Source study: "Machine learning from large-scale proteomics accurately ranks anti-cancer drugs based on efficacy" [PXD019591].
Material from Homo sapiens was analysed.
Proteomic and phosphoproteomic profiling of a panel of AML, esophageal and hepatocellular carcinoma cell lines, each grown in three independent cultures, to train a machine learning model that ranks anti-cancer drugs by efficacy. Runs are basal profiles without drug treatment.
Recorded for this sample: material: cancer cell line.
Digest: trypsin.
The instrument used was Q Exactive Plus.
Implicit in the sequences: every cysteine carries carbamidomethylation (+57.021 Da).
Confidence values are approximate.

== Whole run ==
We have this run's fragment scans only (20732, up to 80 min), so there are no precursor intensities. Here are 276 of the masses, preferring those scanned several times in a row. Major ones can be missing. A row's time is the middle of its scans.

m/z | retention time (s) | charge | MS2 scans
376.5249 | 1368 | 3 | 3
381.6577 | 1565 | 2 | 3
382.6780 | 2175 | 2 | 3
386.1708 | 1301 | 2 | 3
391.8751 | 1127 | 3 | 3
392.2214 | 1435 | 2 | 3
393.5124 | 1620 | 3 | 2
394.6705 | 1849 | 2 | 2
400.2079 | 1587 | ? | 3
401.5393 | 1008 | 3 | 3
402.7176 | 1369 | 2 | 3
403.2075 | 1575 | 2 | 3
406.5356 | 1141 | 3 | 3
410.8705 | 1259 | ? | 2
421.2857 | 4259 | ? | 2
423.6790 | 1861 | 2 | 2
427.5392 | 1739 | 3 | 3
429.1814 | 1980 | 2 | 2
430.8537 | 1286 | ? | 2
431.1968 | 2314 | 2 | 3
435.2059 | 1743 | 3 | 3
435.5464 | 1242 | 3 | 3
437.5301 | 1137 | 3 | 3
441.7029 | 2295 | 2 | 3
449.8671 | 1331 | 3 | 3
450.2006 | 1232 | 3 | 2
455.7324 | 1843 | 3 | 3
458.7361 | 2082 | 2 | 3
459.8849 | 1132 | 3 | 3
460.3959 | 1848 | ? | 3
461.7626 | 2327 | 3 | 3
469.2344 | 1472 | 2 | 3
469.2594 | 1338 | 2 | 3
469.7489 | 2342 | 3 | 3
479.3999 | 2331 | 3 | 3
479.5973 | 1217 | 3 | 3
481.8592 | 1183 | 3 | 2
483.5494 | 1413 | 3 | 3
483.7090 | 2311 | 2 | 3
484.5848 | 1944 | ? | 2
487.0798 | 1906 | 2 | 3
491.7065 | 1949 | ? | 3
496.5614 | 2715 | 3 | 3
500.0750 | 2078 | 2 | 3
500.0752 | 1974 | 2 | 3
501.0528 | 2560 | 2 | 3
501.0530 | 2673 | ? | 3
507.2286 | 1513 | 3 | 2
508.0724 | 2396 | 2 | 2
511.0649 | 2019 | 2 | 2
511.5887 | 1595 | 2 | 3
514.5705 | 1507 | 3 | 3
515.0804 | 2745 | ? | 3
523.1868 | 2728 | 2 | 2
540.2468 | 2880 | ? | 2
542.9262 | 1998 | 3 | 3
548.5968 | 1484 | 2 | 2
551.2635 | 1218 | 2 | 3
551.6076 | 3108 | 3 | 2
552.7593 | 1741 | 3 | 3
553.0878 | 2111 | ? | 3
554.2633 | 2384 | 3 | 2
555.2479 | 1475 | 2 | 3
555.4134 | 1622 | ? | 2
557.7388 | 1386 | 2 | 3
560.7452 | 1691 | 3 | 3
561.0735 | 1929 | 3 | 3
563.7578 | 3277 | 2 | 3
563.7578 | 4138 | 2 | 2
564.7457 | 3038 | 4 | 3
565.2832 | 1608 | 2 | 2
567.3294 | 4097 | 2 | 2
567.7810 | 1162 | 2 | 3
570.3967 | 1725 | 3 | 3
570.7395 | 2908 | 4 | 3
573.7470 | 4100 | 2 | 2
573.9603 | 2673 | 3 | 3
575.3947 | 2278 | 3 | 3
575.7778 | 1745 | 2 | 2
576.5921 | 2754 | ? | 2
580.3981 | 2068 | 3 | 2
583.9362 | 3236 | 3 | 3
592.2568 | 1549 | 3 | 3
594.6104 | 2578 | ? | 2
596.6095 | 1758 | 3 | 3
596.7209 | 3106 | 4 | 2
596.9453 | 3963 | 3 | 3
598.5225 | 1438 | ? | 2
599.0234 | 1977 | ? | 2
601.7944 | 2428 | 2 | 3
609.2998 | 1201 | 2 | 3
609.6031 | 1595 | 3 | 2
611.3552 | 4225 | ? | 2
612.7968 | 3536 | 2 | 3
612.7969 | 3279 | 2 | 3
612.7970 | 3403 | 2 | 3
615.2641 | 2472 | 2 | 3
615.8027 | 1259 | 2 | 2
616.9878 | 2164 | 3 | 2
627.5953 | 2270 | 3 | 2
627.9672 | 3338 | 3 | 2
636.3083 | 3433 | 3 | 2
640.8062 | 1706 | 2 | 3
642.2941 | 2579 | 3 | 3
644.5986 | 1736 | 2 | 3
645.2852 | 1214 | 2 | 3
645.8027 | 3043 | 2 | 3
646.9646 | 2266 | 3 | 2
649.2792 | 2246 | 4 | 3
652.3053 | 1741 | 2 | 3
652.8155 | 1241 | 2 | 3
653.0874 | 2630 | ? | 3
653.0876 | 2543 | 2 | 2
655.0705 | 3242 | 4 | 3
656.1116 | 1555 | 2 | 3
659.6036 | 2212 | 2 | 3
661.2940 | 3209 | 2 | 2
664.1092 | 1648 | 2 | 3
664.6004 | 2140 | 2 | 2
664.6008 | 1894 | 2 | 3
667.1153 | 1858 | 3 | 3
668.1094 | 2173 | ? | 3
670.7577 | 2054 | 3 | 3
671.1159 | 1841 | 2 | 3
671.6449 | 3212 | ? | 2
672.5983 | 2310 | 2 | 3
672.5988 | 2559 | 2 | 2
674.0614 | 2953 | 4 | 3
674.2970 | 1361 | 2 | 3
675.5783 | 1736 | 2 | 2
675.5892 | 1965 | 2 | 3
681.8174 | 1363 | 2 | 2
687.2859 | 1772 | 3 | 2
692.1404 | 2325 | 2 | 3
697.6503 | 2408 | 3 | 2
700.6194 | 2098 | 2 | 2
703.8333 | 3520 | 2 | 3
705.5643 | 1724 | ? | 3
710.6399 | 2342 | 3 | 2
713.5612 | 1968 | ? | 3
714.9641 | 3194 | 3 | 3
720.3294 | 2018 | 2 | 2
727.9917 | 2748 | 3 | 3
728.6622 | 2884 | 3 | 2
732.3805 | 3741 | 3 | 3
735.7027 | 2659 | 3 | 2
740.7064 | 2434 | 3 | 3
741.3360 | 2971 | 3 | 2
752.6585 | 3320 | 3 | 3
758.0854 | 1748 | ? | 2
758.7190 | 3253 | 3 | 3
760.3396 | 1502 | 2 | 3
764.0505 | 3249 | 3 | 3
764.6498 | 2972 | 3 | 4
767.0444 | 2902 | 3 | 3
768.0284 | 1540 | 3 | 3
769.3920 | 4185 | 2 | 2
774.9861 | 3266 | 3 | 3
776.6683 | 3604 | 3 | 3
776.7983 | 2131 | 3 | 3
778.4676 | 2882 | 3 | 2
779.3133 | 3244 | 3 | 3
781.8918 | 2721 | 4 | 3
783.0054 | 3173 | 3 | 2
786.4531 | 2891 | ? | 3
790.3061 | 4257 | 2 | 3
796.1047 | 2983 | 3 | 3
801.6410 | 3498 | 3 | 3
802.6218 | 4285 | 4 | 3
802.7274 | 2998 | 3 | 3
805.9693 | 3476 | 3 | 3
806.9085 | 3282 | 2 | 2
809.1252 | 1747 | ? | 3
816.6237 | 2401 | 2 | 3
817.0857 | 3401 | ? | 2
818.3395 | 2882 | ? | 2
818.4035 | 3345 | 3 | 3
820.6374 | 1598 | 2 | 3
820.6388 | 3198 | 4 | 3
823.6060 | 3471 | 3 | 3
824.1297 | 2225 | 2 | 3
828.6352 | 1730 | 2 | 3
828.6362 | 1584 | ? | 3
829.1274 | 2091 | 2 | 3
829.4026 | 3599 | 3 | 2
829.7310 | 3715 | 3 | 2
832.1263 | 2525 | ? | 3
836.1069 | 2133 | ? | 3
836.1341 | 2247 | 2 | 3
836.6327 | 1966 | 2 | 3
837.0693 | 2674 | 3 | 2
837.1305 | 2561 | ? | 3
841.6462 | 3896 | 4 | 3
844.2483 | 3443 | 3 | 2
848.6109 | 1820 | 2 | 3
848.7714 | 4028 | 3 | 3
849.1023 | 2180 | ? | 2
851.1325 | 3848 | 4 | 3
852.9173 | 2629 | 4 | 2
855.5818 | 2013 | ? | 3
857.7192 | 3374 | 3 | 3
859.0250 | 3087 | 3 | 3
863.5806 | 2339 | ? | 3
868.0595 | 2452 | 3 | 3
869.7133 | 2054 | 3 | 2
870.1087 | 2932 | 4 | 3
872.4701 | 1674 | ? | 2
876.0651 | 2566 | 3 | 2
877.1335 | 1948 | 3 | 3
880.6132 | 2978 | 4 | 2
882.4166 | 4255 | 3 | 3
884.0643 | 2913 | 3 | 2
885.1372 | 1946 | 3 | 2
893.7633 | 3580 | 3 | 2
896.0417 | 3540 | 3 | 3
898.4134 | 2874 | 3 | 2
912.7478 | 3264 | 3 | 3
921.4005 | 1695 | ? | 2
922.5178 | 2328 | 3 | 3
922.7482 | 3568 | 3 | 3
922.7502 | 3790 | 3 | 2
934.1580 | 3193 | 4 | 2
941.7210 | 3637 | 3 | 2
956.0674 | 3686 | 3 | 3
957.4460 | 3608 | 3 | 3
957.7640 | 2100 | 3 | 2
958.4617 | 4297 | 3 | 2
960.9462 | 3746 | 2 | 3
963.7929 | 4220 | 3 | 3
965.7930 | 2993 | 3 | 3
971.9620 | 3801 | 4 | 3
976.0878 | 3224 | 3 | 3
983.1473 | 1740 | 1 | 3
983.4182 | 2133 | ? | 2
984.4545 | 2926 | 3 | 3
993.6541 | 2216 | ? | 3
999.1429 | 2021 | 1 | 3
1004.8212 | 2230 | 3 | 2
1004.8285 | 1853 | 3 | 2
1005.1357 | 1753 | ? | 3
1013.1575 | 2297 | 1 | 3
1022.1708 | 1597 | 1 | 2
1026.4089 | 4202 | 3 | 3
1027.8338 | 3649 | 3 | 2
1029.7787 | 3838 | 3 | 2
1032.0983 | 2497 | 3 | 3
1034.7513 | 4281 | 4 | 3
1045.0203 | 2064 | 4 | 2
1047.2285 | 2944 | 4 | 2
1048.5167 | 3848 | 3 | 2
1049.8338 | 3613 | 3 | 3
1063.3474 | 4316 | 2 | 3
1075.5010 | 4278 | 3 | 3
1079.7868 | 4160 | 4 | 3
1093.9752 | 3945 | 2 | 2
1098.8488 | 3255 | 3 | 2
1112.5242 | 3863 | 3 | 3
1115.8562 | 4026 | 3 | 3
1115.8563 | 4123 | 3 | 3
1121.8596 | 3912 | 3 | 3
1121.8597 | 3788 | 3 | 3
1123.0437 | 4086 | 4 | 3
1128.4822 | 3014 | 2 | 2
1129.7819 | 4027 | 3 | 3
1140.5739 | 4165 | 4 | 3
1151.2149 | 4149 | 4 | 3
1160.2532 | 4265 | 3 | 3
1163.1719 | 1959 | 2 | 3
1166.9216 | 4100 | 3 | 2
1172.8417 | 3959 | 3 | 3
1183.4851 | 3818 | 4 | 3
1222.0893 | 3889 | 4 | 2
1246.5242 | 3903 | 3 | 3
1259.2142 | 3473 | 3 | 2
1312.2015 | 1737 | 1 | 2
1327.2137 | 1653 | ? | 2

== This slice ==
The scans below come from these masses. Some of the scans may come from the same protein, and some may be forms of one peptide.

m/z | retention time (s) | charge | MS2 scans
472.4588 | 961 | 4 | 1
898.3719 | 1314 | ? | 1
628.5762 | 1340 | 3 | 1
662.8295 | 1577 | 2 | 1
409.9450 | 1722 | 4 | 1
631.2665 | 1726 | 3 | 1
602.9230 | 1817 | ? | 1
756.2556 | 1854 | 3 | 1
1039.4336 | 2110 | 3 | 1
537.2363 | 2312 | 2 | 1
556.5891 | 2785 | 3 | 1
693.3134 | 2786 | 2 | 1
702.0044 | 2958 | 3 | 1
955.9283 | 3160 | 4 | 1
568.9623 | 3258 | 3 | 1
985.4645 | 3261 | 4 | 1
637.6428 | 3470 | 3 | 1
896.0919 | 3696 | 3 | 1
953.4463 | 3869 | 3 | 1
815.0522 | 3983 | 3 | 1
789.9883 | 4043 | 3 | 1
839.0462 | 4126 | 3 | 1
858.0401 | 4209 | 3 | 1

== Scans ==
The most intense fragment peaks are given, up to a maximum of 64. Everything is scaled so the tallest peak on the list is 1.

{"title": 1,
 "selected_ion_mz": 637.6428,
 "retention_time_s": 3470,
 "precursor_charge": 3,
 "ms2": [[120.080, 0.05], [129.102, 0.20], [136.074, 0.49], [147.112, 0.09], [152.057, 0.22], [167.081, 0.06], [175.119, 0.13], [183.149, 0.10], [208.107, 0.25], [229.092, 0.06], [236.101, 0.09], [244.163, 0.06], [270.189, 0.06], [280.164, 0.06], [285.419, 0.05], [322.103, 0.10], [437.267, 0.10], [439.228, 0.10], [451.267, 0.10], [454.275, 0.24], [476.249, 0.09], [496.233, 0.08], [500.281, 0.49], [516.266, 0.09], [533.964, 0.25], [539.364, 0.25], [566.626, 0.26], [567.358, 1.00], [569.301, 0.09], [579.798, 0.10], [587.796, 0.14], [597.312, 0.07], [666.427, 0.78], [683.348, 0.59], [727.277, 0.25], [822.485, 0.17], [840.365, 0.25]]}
Peak identities:
175.12  y1
270.19  b2
454.28  b4
496.23  y8^2+
500.28  y4
539.36  a5
567.36  b5
569.30  y5-H3PO4
666.43  b6
683.35  y6-H3PO4
822.49  b8-H3PO4
Top candidate: RIPSIVSS(ph)PLNS(ph)PLDR, 0.80; RIPSIVS(ph)SPLNS(ph)PLDR, 0.20
Same sequence; the site is what is uncertain.
From: Nuclear pore complex protein Nup153 (NUP153, P49790)

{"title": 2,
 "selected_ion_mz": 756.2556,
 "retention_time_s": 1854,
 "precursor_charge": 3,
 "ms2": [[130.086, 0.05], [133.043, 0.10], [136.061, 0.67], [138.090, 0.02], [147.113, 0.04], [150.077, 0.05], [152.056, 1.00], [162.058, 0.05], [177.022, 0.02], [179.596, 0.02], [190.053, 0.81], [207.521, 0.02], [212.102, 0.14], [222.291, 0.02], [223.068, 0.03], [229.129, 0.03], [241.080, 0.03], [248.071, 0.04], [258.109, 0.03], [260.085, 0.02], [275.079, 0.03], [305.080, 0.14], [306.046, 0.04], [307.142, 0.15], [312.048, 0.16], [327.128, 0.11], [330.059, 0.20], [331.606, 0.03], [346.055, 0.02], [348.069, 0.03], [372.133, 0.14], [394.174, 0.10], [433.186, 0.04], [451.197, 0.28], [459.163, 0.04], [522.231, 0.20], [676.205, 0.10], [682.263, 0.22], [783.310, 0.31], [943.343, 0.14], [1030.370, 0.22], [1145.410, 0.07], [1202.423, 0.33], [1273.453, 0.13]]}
Peak identities:
130.09  y1-NH3
133.04  imm C(cam)
147.11  y1
162.06  a1
190.05  b1
212.10  int PN
241.08  b2-CH4SO
248.07  int CS
260.09  int GDS
275.08  int NC
305.08  b2
307.14  y2
327.13  int DPN
372.13  int PNC
394.17  y3
433.19  y4-H2O
451.20  y4
459.16  int PNCS
522.23  y5
676.21  b5
682.26  y6
783.31  y7
943.34  y8
1030.37  y9
1145.41  y10
1202.42  y11
1273.45  y12
Top candidate: (ac)-M(ox)DPNCSCAAGDSCTCAGSCK, 0.99
From: Metallothionein-2 (MT2A, P02795)

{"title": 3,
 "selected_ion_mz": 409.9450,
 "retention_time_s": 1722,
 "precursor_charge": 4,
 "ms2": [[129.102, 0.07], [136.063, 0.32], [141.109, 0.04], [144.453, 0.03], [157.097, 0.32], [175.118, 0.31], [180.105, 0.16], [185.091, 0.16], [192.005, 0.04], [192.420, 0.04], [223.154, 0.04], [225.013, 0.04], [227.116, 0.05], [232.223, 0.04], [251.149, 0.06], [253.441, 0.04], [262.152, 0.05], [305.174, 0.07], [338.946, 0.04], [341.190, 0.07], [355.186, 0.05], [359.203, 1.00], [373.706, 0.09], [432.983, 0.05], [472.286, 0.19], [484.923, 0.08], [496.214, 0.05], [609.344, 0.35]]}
Peak identities:
157.10  a2
175.12  y1
180.11  y3^2+
185.09  b2
223.15  int IH-CO
251.15  int IH
262.15  y2
305.17  y5^2+
341.19  y3-H2O
359.20  y3
373.71  y6^2+
472.29  y4
496.21  b5-H2O
609.34  y5
Top candidate: SPSQNS(ph)PIHHIPSR, 0.50; SPS(ph)QNSPIHHIPSR, 0.35; S(ph)PSQNSPIHHIPSR, 0.15
Same sequence; the site is what is uncertain.
From: Bcl-2-associated transcription factor 1 (BCLAF1, Q9NYF8)

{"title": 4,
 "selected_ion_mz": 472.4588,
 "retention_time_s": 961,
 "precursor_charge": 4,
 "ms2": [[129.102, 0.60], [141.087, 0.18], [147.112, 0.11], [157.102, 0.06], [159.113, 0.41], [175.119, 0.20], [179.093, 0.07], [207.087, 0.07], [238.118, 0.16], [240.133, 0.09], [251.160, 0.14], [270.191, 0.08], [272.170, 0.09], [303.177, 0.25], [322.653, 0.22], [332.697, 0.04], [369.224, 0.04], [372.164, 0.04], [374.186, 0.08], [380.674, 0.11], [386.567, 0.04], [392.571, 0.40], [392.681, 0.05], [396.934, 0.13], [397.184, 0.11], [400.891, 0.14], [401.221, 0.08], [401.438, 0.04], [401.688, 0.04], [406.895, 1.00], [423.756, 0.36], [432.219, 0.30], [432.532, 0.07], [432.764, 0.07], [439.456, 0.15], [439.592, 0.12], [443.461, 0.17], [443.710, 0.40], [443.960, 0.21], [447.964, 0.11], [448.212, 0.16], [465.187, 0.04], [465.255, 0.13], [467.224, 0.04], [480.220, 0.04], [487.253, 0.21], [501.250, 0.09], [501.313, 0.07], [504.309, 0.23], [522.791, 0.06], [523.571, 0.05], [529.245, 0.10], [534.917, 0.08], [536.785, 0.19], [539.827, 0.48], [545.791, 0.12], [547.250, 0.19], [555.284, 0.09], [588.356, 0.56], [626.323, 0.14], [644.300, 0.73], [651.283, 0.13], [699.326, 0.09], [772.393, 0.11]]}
Peak identities:
159.11  a2
175.12  y1
303.18  y2
322.65  y5^2+
432.22  y3
447.96  prec-H3PO4^4+
448.21  prec-H3PO4^4+ M+1
501.25  y8^2+
547.25  y4
644.30  y5
651.28  b7-H3PO4
772.39  y6
Top candidate: SVS(ph)HGSNHTQKPDEQR, 0.30; SVSHGS(ph)NHTQKPDEQR, 0.30; S(ph)VSHGSNHTQKPDEQR, 0.30
Same sequence; the site is what is uncertain.
From: Protein PRRC2C (PRRC2C, Q9Y520)

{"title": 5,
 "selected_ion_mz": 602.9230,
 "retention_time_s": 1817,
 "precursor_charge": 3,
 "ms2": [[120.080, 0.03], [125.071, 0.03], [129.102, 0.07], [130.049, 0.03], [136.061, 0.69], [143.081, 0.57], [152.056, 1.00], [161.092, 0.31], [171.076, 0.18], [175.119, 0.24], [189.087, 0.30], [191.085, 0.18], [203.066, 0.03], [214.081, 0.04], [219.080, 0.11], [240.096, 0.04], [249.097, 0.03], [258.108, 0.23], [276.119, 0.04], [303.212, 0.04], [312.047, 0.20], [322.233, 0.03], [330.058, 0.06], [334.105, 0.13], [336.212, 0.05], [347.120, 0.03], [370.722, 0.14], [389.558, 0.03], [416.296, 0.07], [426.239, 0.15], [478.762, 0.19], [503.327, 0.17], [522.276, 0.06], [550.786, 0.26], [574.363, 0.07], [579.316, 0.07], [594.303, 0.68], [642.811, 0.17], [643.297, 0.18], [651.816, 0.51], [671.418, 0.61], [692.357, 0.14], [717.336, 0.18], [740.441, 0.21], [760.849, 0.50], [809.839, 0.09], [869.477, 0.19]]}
Peak identities:
161.09  a2
171.08  b2-H2O
175.12  y1
189.09  b2
191.09  int SM-CO
203.07  int DS
219.08  int SM
258.11  b3-H2O
276.12  b3
303.21  y2
334.11  int SMD
336.21  y6^2+
347.12  int DSGS
370.72  y7-H3PO4^2+
416.30  y3
478.76  y9-H3PO4^2+
503.33  y4
522.28  y10-H3PO4^2+
550.79  y11-H3PO4^2+
574.36  y5
594.30  y12-H3PO4^2+
643.30  y12^2+
651.82  y13-H3PO4^2+
671.42  y6
717.34  y14-H3PO4^2+
740.44  y7-H3PO4
760.85  y15-H3PO4^2+
809.84  y15^2+
869.48  y8-H3PO4
Top candidate: STSMDSGSSES(ph)PASLKR, 0.99
From: Intersectin-1 (ITSN1, Q15811)

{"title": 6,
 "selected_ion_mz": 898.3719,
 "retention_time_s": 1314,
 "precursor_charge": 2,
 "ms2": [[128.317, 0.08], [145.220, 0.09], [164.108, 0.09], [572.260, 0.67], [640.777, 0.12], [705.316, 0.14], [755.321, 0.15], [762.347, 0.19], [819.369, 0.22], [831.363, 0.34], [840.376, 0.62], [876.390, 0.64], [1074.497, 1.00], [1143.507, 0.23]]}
Peak identities:
572.26  y15-H3PO4^2+
705.32  y9
755.32  y18^2+
762.35  y10
819.37  y11
876.39  y12
1074.50  y14
1143.51  y15-H3PO4
Top candidate: QSAGPNS(ph)PTGGGGGGGSGGTR, 0.90
From: Zinc finger SWIM domain-containing protein 8 (ZSWIM8, A7E2V4)

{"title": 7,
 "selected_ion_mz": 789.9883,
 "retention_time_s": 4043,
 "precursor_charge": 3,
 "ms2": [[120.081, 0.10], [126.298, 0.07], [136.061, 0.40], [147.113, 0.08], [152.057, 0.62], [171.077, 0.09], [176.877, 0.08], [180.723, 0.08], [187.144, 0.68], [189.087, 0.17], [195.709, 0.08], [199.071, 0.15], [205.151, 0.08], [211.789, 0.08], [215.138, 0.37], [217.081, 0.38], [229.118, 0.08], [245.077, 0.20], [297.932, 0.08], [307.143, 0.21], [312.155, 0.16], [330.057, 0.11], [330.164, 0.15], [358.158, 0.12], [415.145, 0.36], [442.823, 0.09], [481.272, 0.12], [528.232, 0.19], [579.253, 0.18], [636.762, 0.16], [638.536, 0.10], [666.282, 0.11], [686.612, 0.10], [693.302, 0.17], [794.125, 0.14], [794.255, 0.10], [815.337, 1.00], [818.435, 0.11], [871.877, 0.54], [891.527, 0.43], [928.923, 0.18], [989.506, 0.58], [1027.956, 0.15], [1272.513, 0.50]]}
Peak identities:
120.08  imm F
147.11  y1
189.09  a2
199.07  b2-H2O
217.08  b2
229.12  int ID
245.08  int DE
307.14  y2
312.16  int ELS-H2O
330.16  int ELS
358.16  int IDE
415.15  b4-H3PO4
528.23  b5-H3PO4
636.76  y10^2+
693.30  y11^2+
815.34  y13^2+
871.88  y14^2+
1272.51  y10
Top candidate: SES(ph)ELIDELSEDFDRSECK, 0.65; S(ph)ESELIDELSEDFDRSECK, 0.25
Same sequence; the site is what is uncertain.
From: Calpastatin (CAST, P20810)

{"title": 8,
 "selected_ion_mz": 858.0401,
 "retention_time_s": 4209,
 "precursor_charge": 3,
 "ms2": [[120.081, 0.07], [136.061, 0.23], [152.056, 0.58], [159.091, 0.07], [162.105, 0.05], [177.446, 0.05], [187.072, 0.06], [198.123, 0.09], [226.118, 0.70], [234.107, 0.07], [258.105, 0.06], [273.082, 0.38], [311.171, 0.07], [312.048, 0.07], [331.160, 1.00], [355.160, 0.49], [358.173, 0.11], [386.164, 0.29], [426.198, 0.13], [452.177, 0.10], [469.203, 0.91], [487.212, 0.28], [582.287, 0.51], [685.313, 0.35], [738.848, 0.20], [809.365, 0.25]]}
Peak identities:
159.09  imm W
187.07  int AD
198.12  int PQ-CO
226.12  int PQ
234.11  y2
258.11  int QE
273.08  b2
331.16  y3
355.16  int PQE
358.17  a3
386.16  b3
426.20  int EAPQ
469.20  b4-H2O
487.21  b4
582.29  b5-H2O
685.31  y6
Top candidate: (carb)-DNLTLWTADNAGEEGGEAPQEPQS, 0.35
From: 14-3-3 protein sigma (SFN, P31947), if the peptide is right

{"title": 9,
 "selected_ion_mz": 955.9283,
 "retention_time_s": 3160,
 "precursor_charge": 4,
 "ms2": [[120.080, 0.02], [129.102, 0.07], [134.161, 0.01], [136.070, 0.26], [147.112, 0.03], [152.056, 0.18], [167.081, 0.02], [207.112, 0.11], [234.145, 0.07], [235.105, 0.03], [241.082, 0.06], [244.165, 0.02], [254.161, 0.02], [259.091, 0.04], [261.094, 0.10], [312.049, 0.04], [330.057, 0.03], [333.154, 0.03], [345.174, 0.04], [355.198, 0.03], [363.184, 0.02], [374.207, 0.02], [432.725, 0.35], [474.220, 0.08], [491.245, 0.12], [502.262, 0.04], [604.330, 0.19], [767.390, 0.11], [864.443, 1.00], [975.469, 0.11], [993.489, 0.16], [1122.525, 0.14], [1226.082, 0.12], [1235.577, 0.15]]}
Peak identities:
120.08  imm F
129.10  y1-H2O
147.11  y1
207.11  a2
234.15  y2
235.11  b2
241.08  int EE-H2O
259.09  int EE
333.15  int QGF
345.17  y3-H2O
355.20  int PEK
363.18  y3
374.21  int PYL
432.73  y7^2+
474.22  y4-NH3
491.25  y4
502.26  int PYLQ
604.33  y5
767.39  y6
864.44  y7
975.47  y8-H2O
993.49  y8
1122.53  y9
Top candidate: YAQGFLPEKLPQQDHTTT(ph)TDSEMEEPYLQESK, 0.20; YAQGFLPEKLPQQDHTTTT(ph)DSEMEEPYLQESK, 0.20; YAQGFLPEKLPQQDHT(ph)TTTDSEMEEPYLQESK, 0.20; YAQGFLPEKLPQQDHTT(ph)TTDSEMEEPYLQESK, 0.15
Same sequence; the site is what is uncertain.
From: Polyhomeotic-like protein 2 (PHC2, Q8IXK0), if the peptide is right

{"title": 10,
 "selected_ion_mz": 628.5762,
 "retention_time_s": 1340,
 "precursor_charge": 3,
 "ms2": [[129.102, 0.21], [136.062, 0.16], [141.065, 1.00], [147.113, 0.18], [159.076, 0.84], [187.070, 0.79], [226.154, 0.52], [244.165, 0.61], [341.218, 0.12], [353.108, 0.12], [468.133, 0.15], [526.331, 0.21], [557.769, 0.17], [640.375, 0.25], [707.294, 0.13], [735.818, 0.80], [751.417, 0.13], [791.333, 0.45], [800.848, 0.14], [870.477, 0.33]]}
Peak identities:
129.10  y1-H2O
147.11  y1
159.08  a2
187.07  b2
226.15  y2-H2O
244.17  y2
526.33  y5
557.77  y10^2+
640.38  y6
735.82  y14-H3PO4^2+
751.42  y7-H2O
870.48  y8
Top candidate: GEEGS(ph)DDDETENGPKPK, 0.98
From: RNA polymerase-associated protein CTR9 homolog (CTR9, Q6PD62)

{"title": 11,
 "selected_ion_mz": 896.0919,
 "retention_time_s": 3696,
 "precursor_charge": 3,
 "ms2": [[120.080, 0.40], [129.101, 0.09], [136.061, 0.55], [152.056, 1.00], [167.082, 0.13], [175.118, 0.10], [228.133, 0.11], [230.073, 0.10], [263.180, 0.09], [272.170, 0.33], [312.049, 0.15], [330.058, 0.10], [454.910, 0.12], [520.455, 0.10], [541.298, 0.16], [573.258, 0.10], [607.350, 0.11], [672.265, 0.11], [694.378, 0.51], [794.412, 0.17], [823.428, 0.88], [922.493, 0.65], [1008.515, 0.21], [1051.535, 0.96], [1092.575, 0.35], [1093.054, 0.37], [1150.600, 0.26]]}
Peak identities:
120.08  imm F
175.12  y1
573.26  b6-H3PO4
607.35  y5
694.38  y6
823.43  y7
922.49  y8
1008.52  y18^2+
1051.54  y9
1092.58  y20^2+
1150.60  y10
Top candidate: STFS(ph)PAPRPEMPGTVEVESTFLAR, 0.70; S(ph)TFSPAPRPEMPGTVEVESTFLAR, 0.15; ST(ph)FSPAPRPEMPGTVEVESTFLAR, 0.05
Same sequence; the site is what is uncertain.
From: PHD finger protein 3 (PHF3, Q92576)

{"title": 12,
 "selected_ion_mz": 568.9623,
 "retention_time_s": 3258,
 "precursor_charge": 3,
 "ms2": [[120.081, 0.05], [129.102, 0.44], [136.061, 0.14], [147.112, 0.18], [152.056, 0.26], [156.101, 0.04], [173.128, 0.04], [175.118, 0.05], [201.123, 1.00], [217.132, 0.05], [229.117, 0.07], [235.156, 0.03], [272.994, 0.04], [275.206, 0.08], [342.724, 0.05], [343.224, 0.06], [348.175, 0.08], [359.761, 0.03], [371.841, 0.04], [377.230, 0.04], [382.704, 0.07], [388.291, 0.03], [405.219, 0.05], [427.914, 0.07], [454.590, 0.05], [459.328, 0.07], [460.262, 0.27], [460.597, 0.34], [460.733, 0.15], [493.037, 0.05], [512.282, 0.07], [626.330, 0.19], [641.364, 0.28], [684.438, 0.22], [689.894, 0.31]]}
Peak identities:
120.08  imm F
129.10  y1-H2O
147.11  y1
201.12  a2
229.12  b2
275.21  y2
342.72  y6^2+
377.23  y7-H3PO4^2+
388.29  y3
459.33  y4
512.28  int PPFGI
626.33  int PPFGIN
641.36  y12-H3PO4^2+
684.44  y6
689.89  y13-H3PO4^2+
Top candidate: DLPPFGINS(ph)PQALKK, 0.99
From: Rap guanine nucleotide exchange factor 2 (RAPGEF2, Q9Y4G8)

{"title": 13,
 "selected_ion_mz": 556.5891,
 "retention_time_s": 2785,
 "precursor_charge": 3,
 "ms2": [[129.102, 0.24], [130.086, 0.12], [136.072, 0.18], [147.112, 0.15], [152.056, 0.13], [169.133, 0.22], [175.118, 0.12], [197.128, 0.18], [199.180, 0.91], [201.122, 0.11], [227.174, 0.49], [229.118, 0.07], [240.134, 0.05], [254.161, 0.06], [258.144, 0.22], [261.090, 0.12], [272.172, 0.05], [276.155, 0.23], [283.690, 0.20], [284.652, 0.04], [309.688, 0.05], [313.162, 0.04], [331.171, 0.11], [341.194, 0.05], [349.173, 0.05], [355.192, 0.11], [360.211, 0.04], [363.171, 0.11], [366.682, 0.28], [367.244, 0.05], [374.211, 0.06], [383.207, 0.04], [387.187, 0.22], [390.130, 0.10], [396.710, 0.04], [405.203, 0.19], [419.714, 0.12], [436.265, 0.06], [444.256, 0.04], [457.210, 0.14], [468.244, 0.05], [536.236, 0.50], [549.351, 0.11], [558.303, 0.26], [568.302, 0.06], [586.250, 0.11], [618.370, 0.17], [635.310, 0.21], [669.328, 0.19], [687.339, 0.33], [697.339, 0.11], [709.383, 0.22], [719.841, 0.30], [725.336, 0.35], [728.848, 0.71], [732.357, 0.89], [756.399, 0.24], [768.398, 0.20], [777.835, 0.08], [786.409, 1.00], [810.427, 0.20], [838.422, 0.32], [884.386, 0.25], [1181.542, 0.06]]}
Peak identities:
129.10  y1-H2O
130.09  y1-NH3
147.11  y1
175.12  b3-H2O^2+
258.14  y2-H2O
276.16  y2
355.19  b6-H3PO4^2+
366.68  y6^2+
367.24  b3
387.19  y3-H2O
390.13  int MEE
419.71  b7-H3PO4^2+
457.21  int EPVM
468.24  b8-H3PO4^2+
536.24  y4
549.35  b5-H3PO4
586.25  int PVMEE
635.31  y5
709.38  b6-H3PO4
728.85  y12-H3PO4^2+
732.36  y6
777.84  y12^2+
838.42  b7-H3PO4
Top candidate: LPRLS(ph)CEPVMEEK, 0.99
From: Cdc42 effector protein 3 (CDC42EP3, Q9UKI2)

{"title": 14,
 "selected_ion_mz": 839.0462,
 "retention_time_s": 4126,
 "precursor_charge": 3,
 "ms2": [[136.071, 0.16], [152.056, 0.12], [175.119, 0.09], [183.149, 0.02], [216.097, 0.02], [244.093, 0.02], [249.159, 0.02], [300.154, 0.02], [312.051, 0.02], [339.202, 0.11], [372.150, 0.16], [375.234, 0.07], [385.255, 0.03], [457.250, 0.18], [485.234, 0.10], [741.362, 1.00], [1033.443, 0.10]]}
Peak identities:
175.12  y1
216.10  a2
244.09  b2
300.15  int LAD
339.20  int QLP
372.15  b3
375.23  y3
485.23  b4
1033.44  y9-H3PO4
Top candidate: NEQLPLQYLADVDTS(ph)DEESIR, 0.50; NEQLPLQYLADVDT(ph)SDEESIR, 0.35
Same sequence; the site is what is uncertain.
From: Melanophilin (MLPH, Q9BV36)

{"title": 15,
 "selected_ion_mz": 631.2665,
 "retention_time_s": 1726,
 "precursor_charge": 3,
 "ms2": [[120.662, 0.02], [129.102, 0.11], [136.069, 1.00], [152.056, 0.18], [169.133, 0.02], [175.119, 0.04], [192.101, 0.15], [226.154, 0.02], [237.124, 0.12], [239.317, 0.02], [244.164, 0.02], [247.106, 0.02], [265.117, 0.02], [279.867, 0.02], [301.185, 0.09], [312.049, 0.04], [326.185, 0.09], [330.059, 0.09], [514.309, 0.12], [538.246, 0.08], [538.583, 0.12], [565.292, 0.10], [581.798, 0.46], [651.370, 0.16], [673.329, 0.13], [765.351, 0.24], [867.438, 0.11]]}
Peak identities:
129.10  y1-H2O
237.12  a2
247.11  b2-H2O
265.12  b2
301.19  y3
326.19  y6^2+
514.31  y5
565.29  y10^2+
651.37  y6
673.33  y12^2+
765.35  y14-H3PO4^2+
867.44  y8
Top candidate: YTS(ph)DSEVYTDHGRPGK, 0.85
From: Isoform 2 of Golgi-specific brefeldin A-resistance guanine nucleotide exchange factor 1 (GBF1, Q92538-2) (or a close relative)

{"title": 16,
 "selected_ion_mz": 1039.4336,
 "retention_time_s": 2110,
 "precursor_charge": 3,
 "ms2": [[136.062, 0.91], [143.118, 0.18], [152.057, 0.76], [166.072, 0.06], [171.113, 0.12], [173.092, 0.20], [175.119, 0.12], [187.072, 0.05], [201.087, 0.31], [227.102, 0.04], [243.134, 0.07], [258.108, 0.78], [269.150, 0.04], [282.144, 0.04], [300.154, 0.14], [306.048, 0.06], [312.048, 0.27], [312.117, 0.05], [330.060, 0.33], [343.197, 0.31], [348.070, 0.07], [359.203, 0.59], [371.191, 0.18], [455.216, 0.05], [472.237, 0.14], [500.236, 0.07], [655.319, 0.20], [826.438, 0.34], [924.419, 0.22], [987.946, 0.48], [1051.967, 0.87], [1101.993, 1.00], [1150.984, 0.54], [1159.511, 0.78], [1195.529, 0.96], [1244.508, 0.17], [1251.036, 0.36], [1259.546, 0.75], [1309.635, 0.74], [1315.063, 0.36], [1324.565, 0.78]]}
Peak identities:
143.12  int GL-CO
171.11  int GL
173.09  a2
175.12  y1
187.07  int EG
201.09  b2
227.10  int PE
243.13  int LE
258.11  b3
282.14  int EGL-H2O
300.15  int EGL
343.20  a4
359.20  y3
371.19  b4
472.24  a5
500.24  b5
655.32  y12-H3PO4^2+
826.44  y8-H3PO4
924.42  y8
987.95  y18-H3PO4^2+
1051.97  y20-H3PO4^2+
1195.53  y23-H3PO4^2+
1244.51  y23^2+
1309.64  y12-H3PO4
1324.57  y25-H3PO4^2+
Top candidate: AEGLEEADTGASGCHSHPEEQPTSIS(ph)PSR, 0.70; AEGLEEADTGASGCHSHPEEQPTS(ph)ISPSR, 0.15; AEGLEEADTGASGCHSHPEEQPT(ph)SISPSR, 0.05
Same sequence; the site is what is uncertain.
From: Melanophilin (MLPH, Q9BV36)

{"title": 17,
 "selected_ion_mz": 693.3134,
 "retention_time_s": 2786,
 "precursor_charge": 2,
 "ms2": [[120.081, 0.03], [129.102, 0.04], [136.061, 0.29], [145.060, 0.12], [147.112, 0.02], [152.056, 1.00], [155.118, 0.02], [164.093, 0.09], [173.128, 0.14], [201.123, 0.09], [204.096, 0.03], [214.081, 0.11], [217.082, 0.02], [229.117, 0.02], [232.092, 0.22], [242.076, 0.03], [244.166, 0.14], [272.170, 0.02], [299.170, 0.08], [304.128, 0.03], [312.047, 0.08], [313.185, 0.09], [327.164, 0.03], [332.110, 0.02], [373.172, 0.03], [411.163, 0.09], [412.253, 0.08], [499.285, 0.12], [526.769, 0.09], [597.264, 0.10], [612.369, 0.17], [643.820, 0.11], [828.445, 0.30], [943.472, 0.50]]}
Peak identities:
129.10  y1-H2O
145.06  b2
147.11  y1
173.13  int SL-CO
201.12  int SL
204.10  a3
214.08  b3-H2O
217.08  int SE
229.12  int LD
232.09  b3
244.17  y2
313.19  y3-H3PO4
327.16  b4-H2O
332.11  int DSE
373.17  int GSLD
411.16  y3
412.25  y4-H3PO4
499.29  y5-H3PO4
597.26  y5
612.37  y6-H3PO4
828.45  y8-H3PO4
943.47  y9-H3PO4
Top candidate: SGSLDSELSVS(ph)PK, 0.99
From: A-kinase anchor protein 13 (AKAP13, Q12802)

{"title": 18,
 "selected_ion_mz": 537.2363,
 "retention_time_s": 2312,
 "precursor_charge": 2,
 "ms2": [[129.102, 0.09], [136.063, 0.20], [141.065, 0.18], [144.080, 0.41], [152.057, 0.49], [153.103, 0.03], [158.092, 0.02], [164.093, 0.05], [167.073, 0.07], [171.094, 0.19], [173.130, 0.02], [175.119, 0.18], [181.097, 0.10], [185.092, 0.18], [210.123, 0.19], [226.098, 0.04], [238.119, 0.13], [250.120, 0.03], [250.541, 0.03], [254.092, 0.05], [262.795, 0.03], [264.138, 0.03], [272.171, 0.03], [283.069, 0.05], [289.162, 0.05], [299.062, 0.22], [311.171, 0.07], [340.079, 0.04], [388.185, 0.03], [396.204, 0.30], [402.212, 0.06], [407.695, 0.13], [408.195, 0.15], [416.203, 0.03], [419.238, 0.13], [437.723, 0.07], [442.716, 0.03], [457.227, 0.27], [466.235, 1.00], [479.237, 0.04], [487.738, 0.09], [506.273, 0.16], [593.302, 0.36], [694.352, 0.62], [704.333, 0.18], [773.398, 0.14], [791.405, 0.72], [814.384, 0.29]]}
Peak identities:
158.09  y1-NH3
175.12  y1
185.09  b2-H3PO4
283.07  b2
396.20  y7^2+
402.21  y3-NH3
419.24  y3
437.72  y8-H3PO4^2+
506.27  y4
593.30  y5
694.35  y6
773.40  y7-H2O
791.41  y7
Top candidate: TT(ph)PTSSPFR, 0.95; T(ph)TPTSSPFR, 0.05
Same sequence; the site is what is uncertain.
From: Protein PRRC2C (PRRC2C, Q9Y520)

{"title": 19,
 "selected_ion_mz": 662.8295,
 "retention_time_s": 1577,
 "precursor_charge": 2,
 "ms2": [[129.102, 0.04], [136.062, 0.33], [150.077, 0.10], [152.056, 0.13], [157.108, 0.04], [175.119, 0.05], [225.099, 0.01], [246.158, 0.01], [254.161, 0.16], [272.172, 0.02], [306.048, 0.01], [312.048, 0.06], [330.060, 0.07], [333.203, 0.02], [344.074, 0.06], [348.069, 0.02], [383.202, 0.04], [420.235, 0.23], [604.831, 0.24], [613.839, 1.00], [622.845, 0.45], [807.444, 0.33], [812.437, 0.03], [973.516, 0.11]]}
Peak identities:
157.11  y1-H2O
175.12  y1
246.16  y2
254.16  b2
333.20  b3-H2O
383.20  y4-NH3
420.24  b4-H3PO4
613.84  prec-H3PO4^2+
807.44  y9
973.52  y11-H3PO4
Top candidate: RPPS(ph)PAPAAPGAR, 0.85
From: Threonylcarbamoyl-AMP synthase (YRDC, Q86U90)

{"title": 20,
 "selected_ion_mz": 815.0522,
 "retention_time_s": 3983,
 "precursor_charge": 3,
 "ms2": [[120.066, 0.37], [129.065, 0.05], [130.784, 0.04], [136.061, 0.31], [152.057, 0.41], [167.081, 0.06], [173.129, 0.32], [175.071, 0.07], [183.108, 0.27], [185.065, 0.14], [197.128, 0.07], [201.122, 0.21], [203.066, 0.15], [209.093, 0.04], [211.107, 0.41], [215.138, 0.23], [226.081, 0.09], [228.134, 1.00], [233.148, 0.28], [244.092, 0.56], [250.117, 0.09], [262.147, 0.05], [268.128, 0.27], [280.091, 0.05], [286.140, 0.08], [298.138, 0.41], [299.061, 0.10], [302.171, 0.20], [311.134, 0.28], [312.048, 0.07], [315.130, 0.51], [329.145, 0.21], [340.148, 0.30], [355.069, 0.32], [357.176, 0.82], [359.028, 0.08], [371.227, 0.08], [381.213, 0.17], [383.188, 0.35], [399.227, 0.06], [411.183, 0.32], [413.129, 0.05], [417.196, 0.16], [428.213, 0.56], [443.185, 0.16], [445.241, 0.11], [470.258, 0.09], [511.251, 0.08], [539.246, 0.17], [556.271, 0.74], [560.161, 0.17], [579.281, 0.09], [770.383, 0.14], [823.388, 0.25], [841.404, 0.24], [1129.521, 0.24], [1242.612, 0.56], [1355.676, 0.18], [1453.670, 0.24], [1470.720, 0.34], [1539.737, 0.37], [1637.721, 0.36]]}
Peak identities:
120.07  y1
211.11  b2-NH3
215.14  y2-H2O
228.13  b2
233.15  y2
268.13  int PST-H2O
286.14  int PST
302.17  y3-H2O
311.13  int EAQ-H2O
315.13  int NEA
329.15  int EAQ
340.15  b3-NH3
357.18  b3
411.18  b4-NH3
417.20  y4-H2O
428.21  b4
443.19  int NEAQ
470.26  int PSTIA
539.25  b5-NH3
556.27  b5
823.39  b8-H2O
841.40  b8
Top candidate: LNEAQPSTIATS(ph)MRDSLIDSLT, 0.30; LNEAQPSTIATSMRDS(ph)LIDSLT, 0.25; LNEAQPSTIAT(ph)SMRDSLIDSLT, 0.20; LNEAQPSTIATSMRDSLIDS(ph)LT, 0.10
Same sequence; the site is what is uncertain.
From: Eukaryotic translation initiation factor 6 (EIF6, P56537)

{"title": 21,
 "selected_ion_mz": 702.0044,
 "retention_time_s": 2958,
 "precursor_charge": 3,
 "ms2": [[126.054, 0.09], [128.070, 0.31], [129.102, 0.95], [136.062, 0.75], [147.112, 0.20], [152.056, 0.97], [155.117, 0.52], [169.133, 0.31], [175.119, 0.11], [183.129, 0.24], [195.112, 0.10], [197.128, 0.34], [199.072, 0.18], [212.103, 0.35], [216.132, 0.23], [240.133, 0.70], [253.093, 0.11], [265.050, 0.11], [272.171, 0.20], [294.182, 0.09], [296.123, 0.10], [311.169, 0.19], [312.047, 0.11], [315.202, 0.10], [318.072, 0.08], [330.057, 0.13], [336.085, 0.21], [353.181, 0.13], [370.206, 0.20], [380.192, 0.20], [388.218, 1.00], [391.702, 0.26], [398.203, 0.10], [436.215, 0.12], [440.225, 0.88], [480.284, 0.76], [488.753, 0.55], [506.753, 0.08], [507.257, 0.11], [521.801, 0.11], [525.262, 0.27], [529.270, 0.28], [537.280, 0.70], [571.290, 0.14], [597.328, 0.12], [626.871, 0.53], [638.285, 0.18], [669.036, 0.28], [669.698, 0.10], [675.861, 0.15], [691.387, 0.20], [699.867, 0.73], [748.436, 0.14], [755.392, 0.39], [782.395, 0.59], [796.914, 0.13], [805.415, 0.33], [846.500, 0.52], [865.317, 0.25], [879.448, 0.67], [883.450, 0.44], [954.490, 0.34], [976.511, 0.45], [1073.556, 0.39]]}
Peak identities:
175.12  y1
199.07  b2-H3PO4
272.17  y2
296.12  b3-H3PO4
353.18  int PPSA
391.70  y7^2+
440.23  y8^2+
488.75  y9^2+
525.26  int PPSATA
537.28  y10^2+
782.40  y7
879.45  y8
1073.56  y10
Top candidate: S(ph)EPLPPSATAPPPPGPMQPR, 0.45; SEPLPPS(ph)ATAPPPPGPMQPR, 0.30; SEPLPPSAT(ph)APPPPGPMQPR, 0.10
Same sequence; the site is what is uncertain.
From: Histone deacetylase 7 (HDAC7, Q8WUI4)

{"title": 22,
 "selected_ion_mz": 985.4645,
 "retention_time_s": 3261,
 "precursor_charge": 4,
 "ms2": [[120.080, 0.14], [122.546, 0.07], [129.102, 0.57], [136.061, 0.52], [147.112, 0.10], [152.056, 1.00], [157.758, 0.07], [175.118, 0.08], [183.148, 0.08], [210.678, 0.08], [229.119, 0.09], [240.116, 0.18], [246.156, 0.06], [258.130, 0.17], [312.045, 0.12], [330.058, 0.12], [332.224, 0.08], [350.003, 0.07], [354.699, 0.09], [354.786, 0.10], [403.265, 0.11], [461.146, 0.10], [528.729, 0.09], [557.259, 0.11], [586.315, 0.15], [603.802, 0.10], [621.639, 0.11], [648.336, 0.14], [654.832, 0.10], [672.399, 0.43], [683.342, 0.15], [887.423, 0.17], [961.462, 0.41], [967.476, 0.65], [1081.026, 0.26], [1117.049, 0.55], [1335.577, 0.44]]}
Peak identities:
120.08  imm F
129.10  y1-H2O
147.11  y1
332.22  y3
403.27  y4
528.73  y10^2+
586.32  b6
603.80  y12-H3PO4^2+
621.64  b19^3+
672.40  y7
683.34  b14^2+
967.48  b20^2+
1117.05  b23^2+
Top candidate: KEGITGPPADSSKPIGPDDAIDALSSDFTCGS(ph)PTAAGKK, 0.80; KEGITGPPADSSKPIGPDDAIDALSSDFT(ph)CGSPTAAGKK, 0.05
Same sequence; the site is what is uncertain.
From: Calpastatin (CAST, P20810)

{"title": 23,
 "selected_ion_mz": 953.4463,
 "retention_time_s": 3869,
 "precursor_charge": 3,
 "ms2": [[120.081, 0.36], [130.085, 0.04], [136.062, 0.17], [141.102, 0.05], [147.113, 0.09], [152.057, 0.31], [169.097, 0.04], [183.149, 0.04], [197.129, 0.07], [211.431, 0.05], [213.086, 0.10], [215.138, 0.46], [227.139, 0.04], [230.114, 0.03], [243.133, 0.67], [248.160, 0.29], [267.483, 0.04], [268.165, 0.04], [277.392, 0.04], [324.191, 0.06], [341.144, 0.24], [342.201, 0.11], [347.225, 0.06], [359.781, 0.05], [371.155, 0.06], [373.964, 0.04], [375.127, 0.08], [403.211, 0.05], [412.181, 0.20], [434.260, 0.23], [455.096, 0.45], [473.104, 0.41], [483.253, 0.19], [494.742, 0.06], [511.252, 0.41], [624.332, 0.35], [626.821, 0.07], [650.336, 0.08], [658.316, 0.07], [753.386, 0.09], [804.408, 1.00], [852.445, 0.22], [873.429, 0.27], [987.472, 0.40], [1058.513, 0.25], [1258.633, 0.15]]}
Peak identities:
120.08  imm F
130.09  y1-NH3
147.11  y1
197.13  int VP
213.09  int PD
215.14  a2
243.13  b2
248.16  y2
324.19  b3-H2O
341.14  int PDQ
342.20  b3
347.23  y3
371.16  int PGSE
412.18  int PDQA
434.26  y4
511.25  int PDQAV
624.33  int PDQAVI
650.34  y6
804.41  y8
852.45  b8
873.43  y9-H3PO4
987.47  y10-H3PO4
1058.51  y11-H3PO4
1258.63  y13-H3PO4
Top candidate: ELVPDQAVISDSTFSLANS(ph)PGSESVTK, 0.99
From: A-kinase anchor protein 13 (AKAP13, Q12802)

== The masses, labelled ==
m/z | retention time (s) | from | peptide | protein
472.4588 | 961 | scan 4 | SVS(ph)HGSNHTQKPDEQR (site uncertain) | PRRC2C
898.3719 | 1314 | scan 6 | QSAGPNS(ph)PTGGGGGGGSGGTR | ZSWIM8
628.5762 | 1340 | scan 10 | GEEGS(ph)DDDETENGPKPK | CTR9
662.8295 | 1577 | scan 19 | RPPS(ph)PAPAAPGAR | YRDC
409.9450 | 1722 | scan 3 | SPSQNS(ph)PIHHIPSR (site uncertain) | BCLAF1
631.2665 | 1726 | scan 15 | YTS(ph)DSEVYTDHGRPGK | GBF1 (or a close relative)
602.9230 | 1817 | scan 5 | STSMDSGSSES(ph)PASLKR | ITSN1
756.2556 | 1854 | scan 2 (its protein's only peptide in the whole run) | (ac)-M(ox)DPNCSCAAGDSCTCAGSCK | MT2A (rests on one peptide)
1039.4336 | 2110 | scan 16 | AEGLEEADTGASGCHSHPEEQPTSIS(ph)PSR (site uncertain) | MLPH
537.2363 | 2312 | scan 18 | TT(ph)PTSSPFR (site uncertain) | PRRC2C
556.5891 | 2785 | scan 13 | LPRLS(ph)CEPVMEEK | CDC42EP3
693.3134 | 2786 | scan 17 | SGSLDSELSVS(ph)PK | AKAP13
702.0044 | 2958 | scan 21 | S(ph)EPLPPSATAPPPPGPMQPR (site uncertain) | HDAC7
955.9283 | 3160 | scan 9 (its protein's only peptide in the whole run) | YAQGFLPEKLPQQDHTTT(ph)TDSEMEEPYLQESK (only a guess) | PHC2, if the peptide is right (rests on one peptide)
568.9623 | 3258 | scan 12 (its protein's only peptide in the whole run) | DLPPFGINS(ph)PQALKK | RAPGEF2 (rests on one peptide)
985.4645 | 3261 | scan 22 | KEGITGPPADSSKPIGPDDAIDALSSDFTCGS(ph)PTAAGKK (site uncertain) | CAST
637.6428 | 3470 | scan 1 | RIPSIVSS(ph)PLNS(ph)PLDR (site uncertain) | NUP153
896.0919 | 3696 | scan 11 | STFS(ph)PAPRPEMPGTVEVESTFLAR (site uncertain) | PHF3
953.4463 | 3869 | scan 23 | ELVPDQAVISDSTFSLANS(ph)PGSESVTK | AKAP13
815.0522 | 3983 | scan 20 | LNEAQPSTIATS(ph)MRDSLIDSLT (site uncertain) | EIF6
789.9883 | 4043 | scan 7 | SES(ph)ELIDELSEDFDRSECK (site uncertain) | CAST
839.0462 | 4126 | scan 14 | NEQLPLQYLADVDTS(ph)DEESIR (site uncertain) | MLPH
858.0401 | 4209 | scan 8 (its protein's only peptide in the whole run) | (carb)-DNLTLWTADNAGEEGGEAPQEPQS (only a guess) | SFN, if the peptide is right (rests on one peptide)

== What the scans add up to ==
- Scans 4 and 18: 2 peptides of Protein PRRC2C (PRRC2C, Q9Y520). These scans cover residues 924-939 and 2681-2689 of its 2896 residues.
- Scans 7 and 22: 2 peptides of Calpastatin (CAST, P20810). These scans cover residues 212-250 and 364-382 of its 708 residues.
- Scans 14 and 16: 2 peptides of Melanophilin (MLPH, Q9BV36). These scans cover residues 241-269 and 300-320 of its 600 residues.
- Scans 17 and 23: 2 peptides of A-kinase anchor protein 13 (AKAP13, Q12802). These scans cover residues 772-798 and 2718-2730 of its 2813 residues.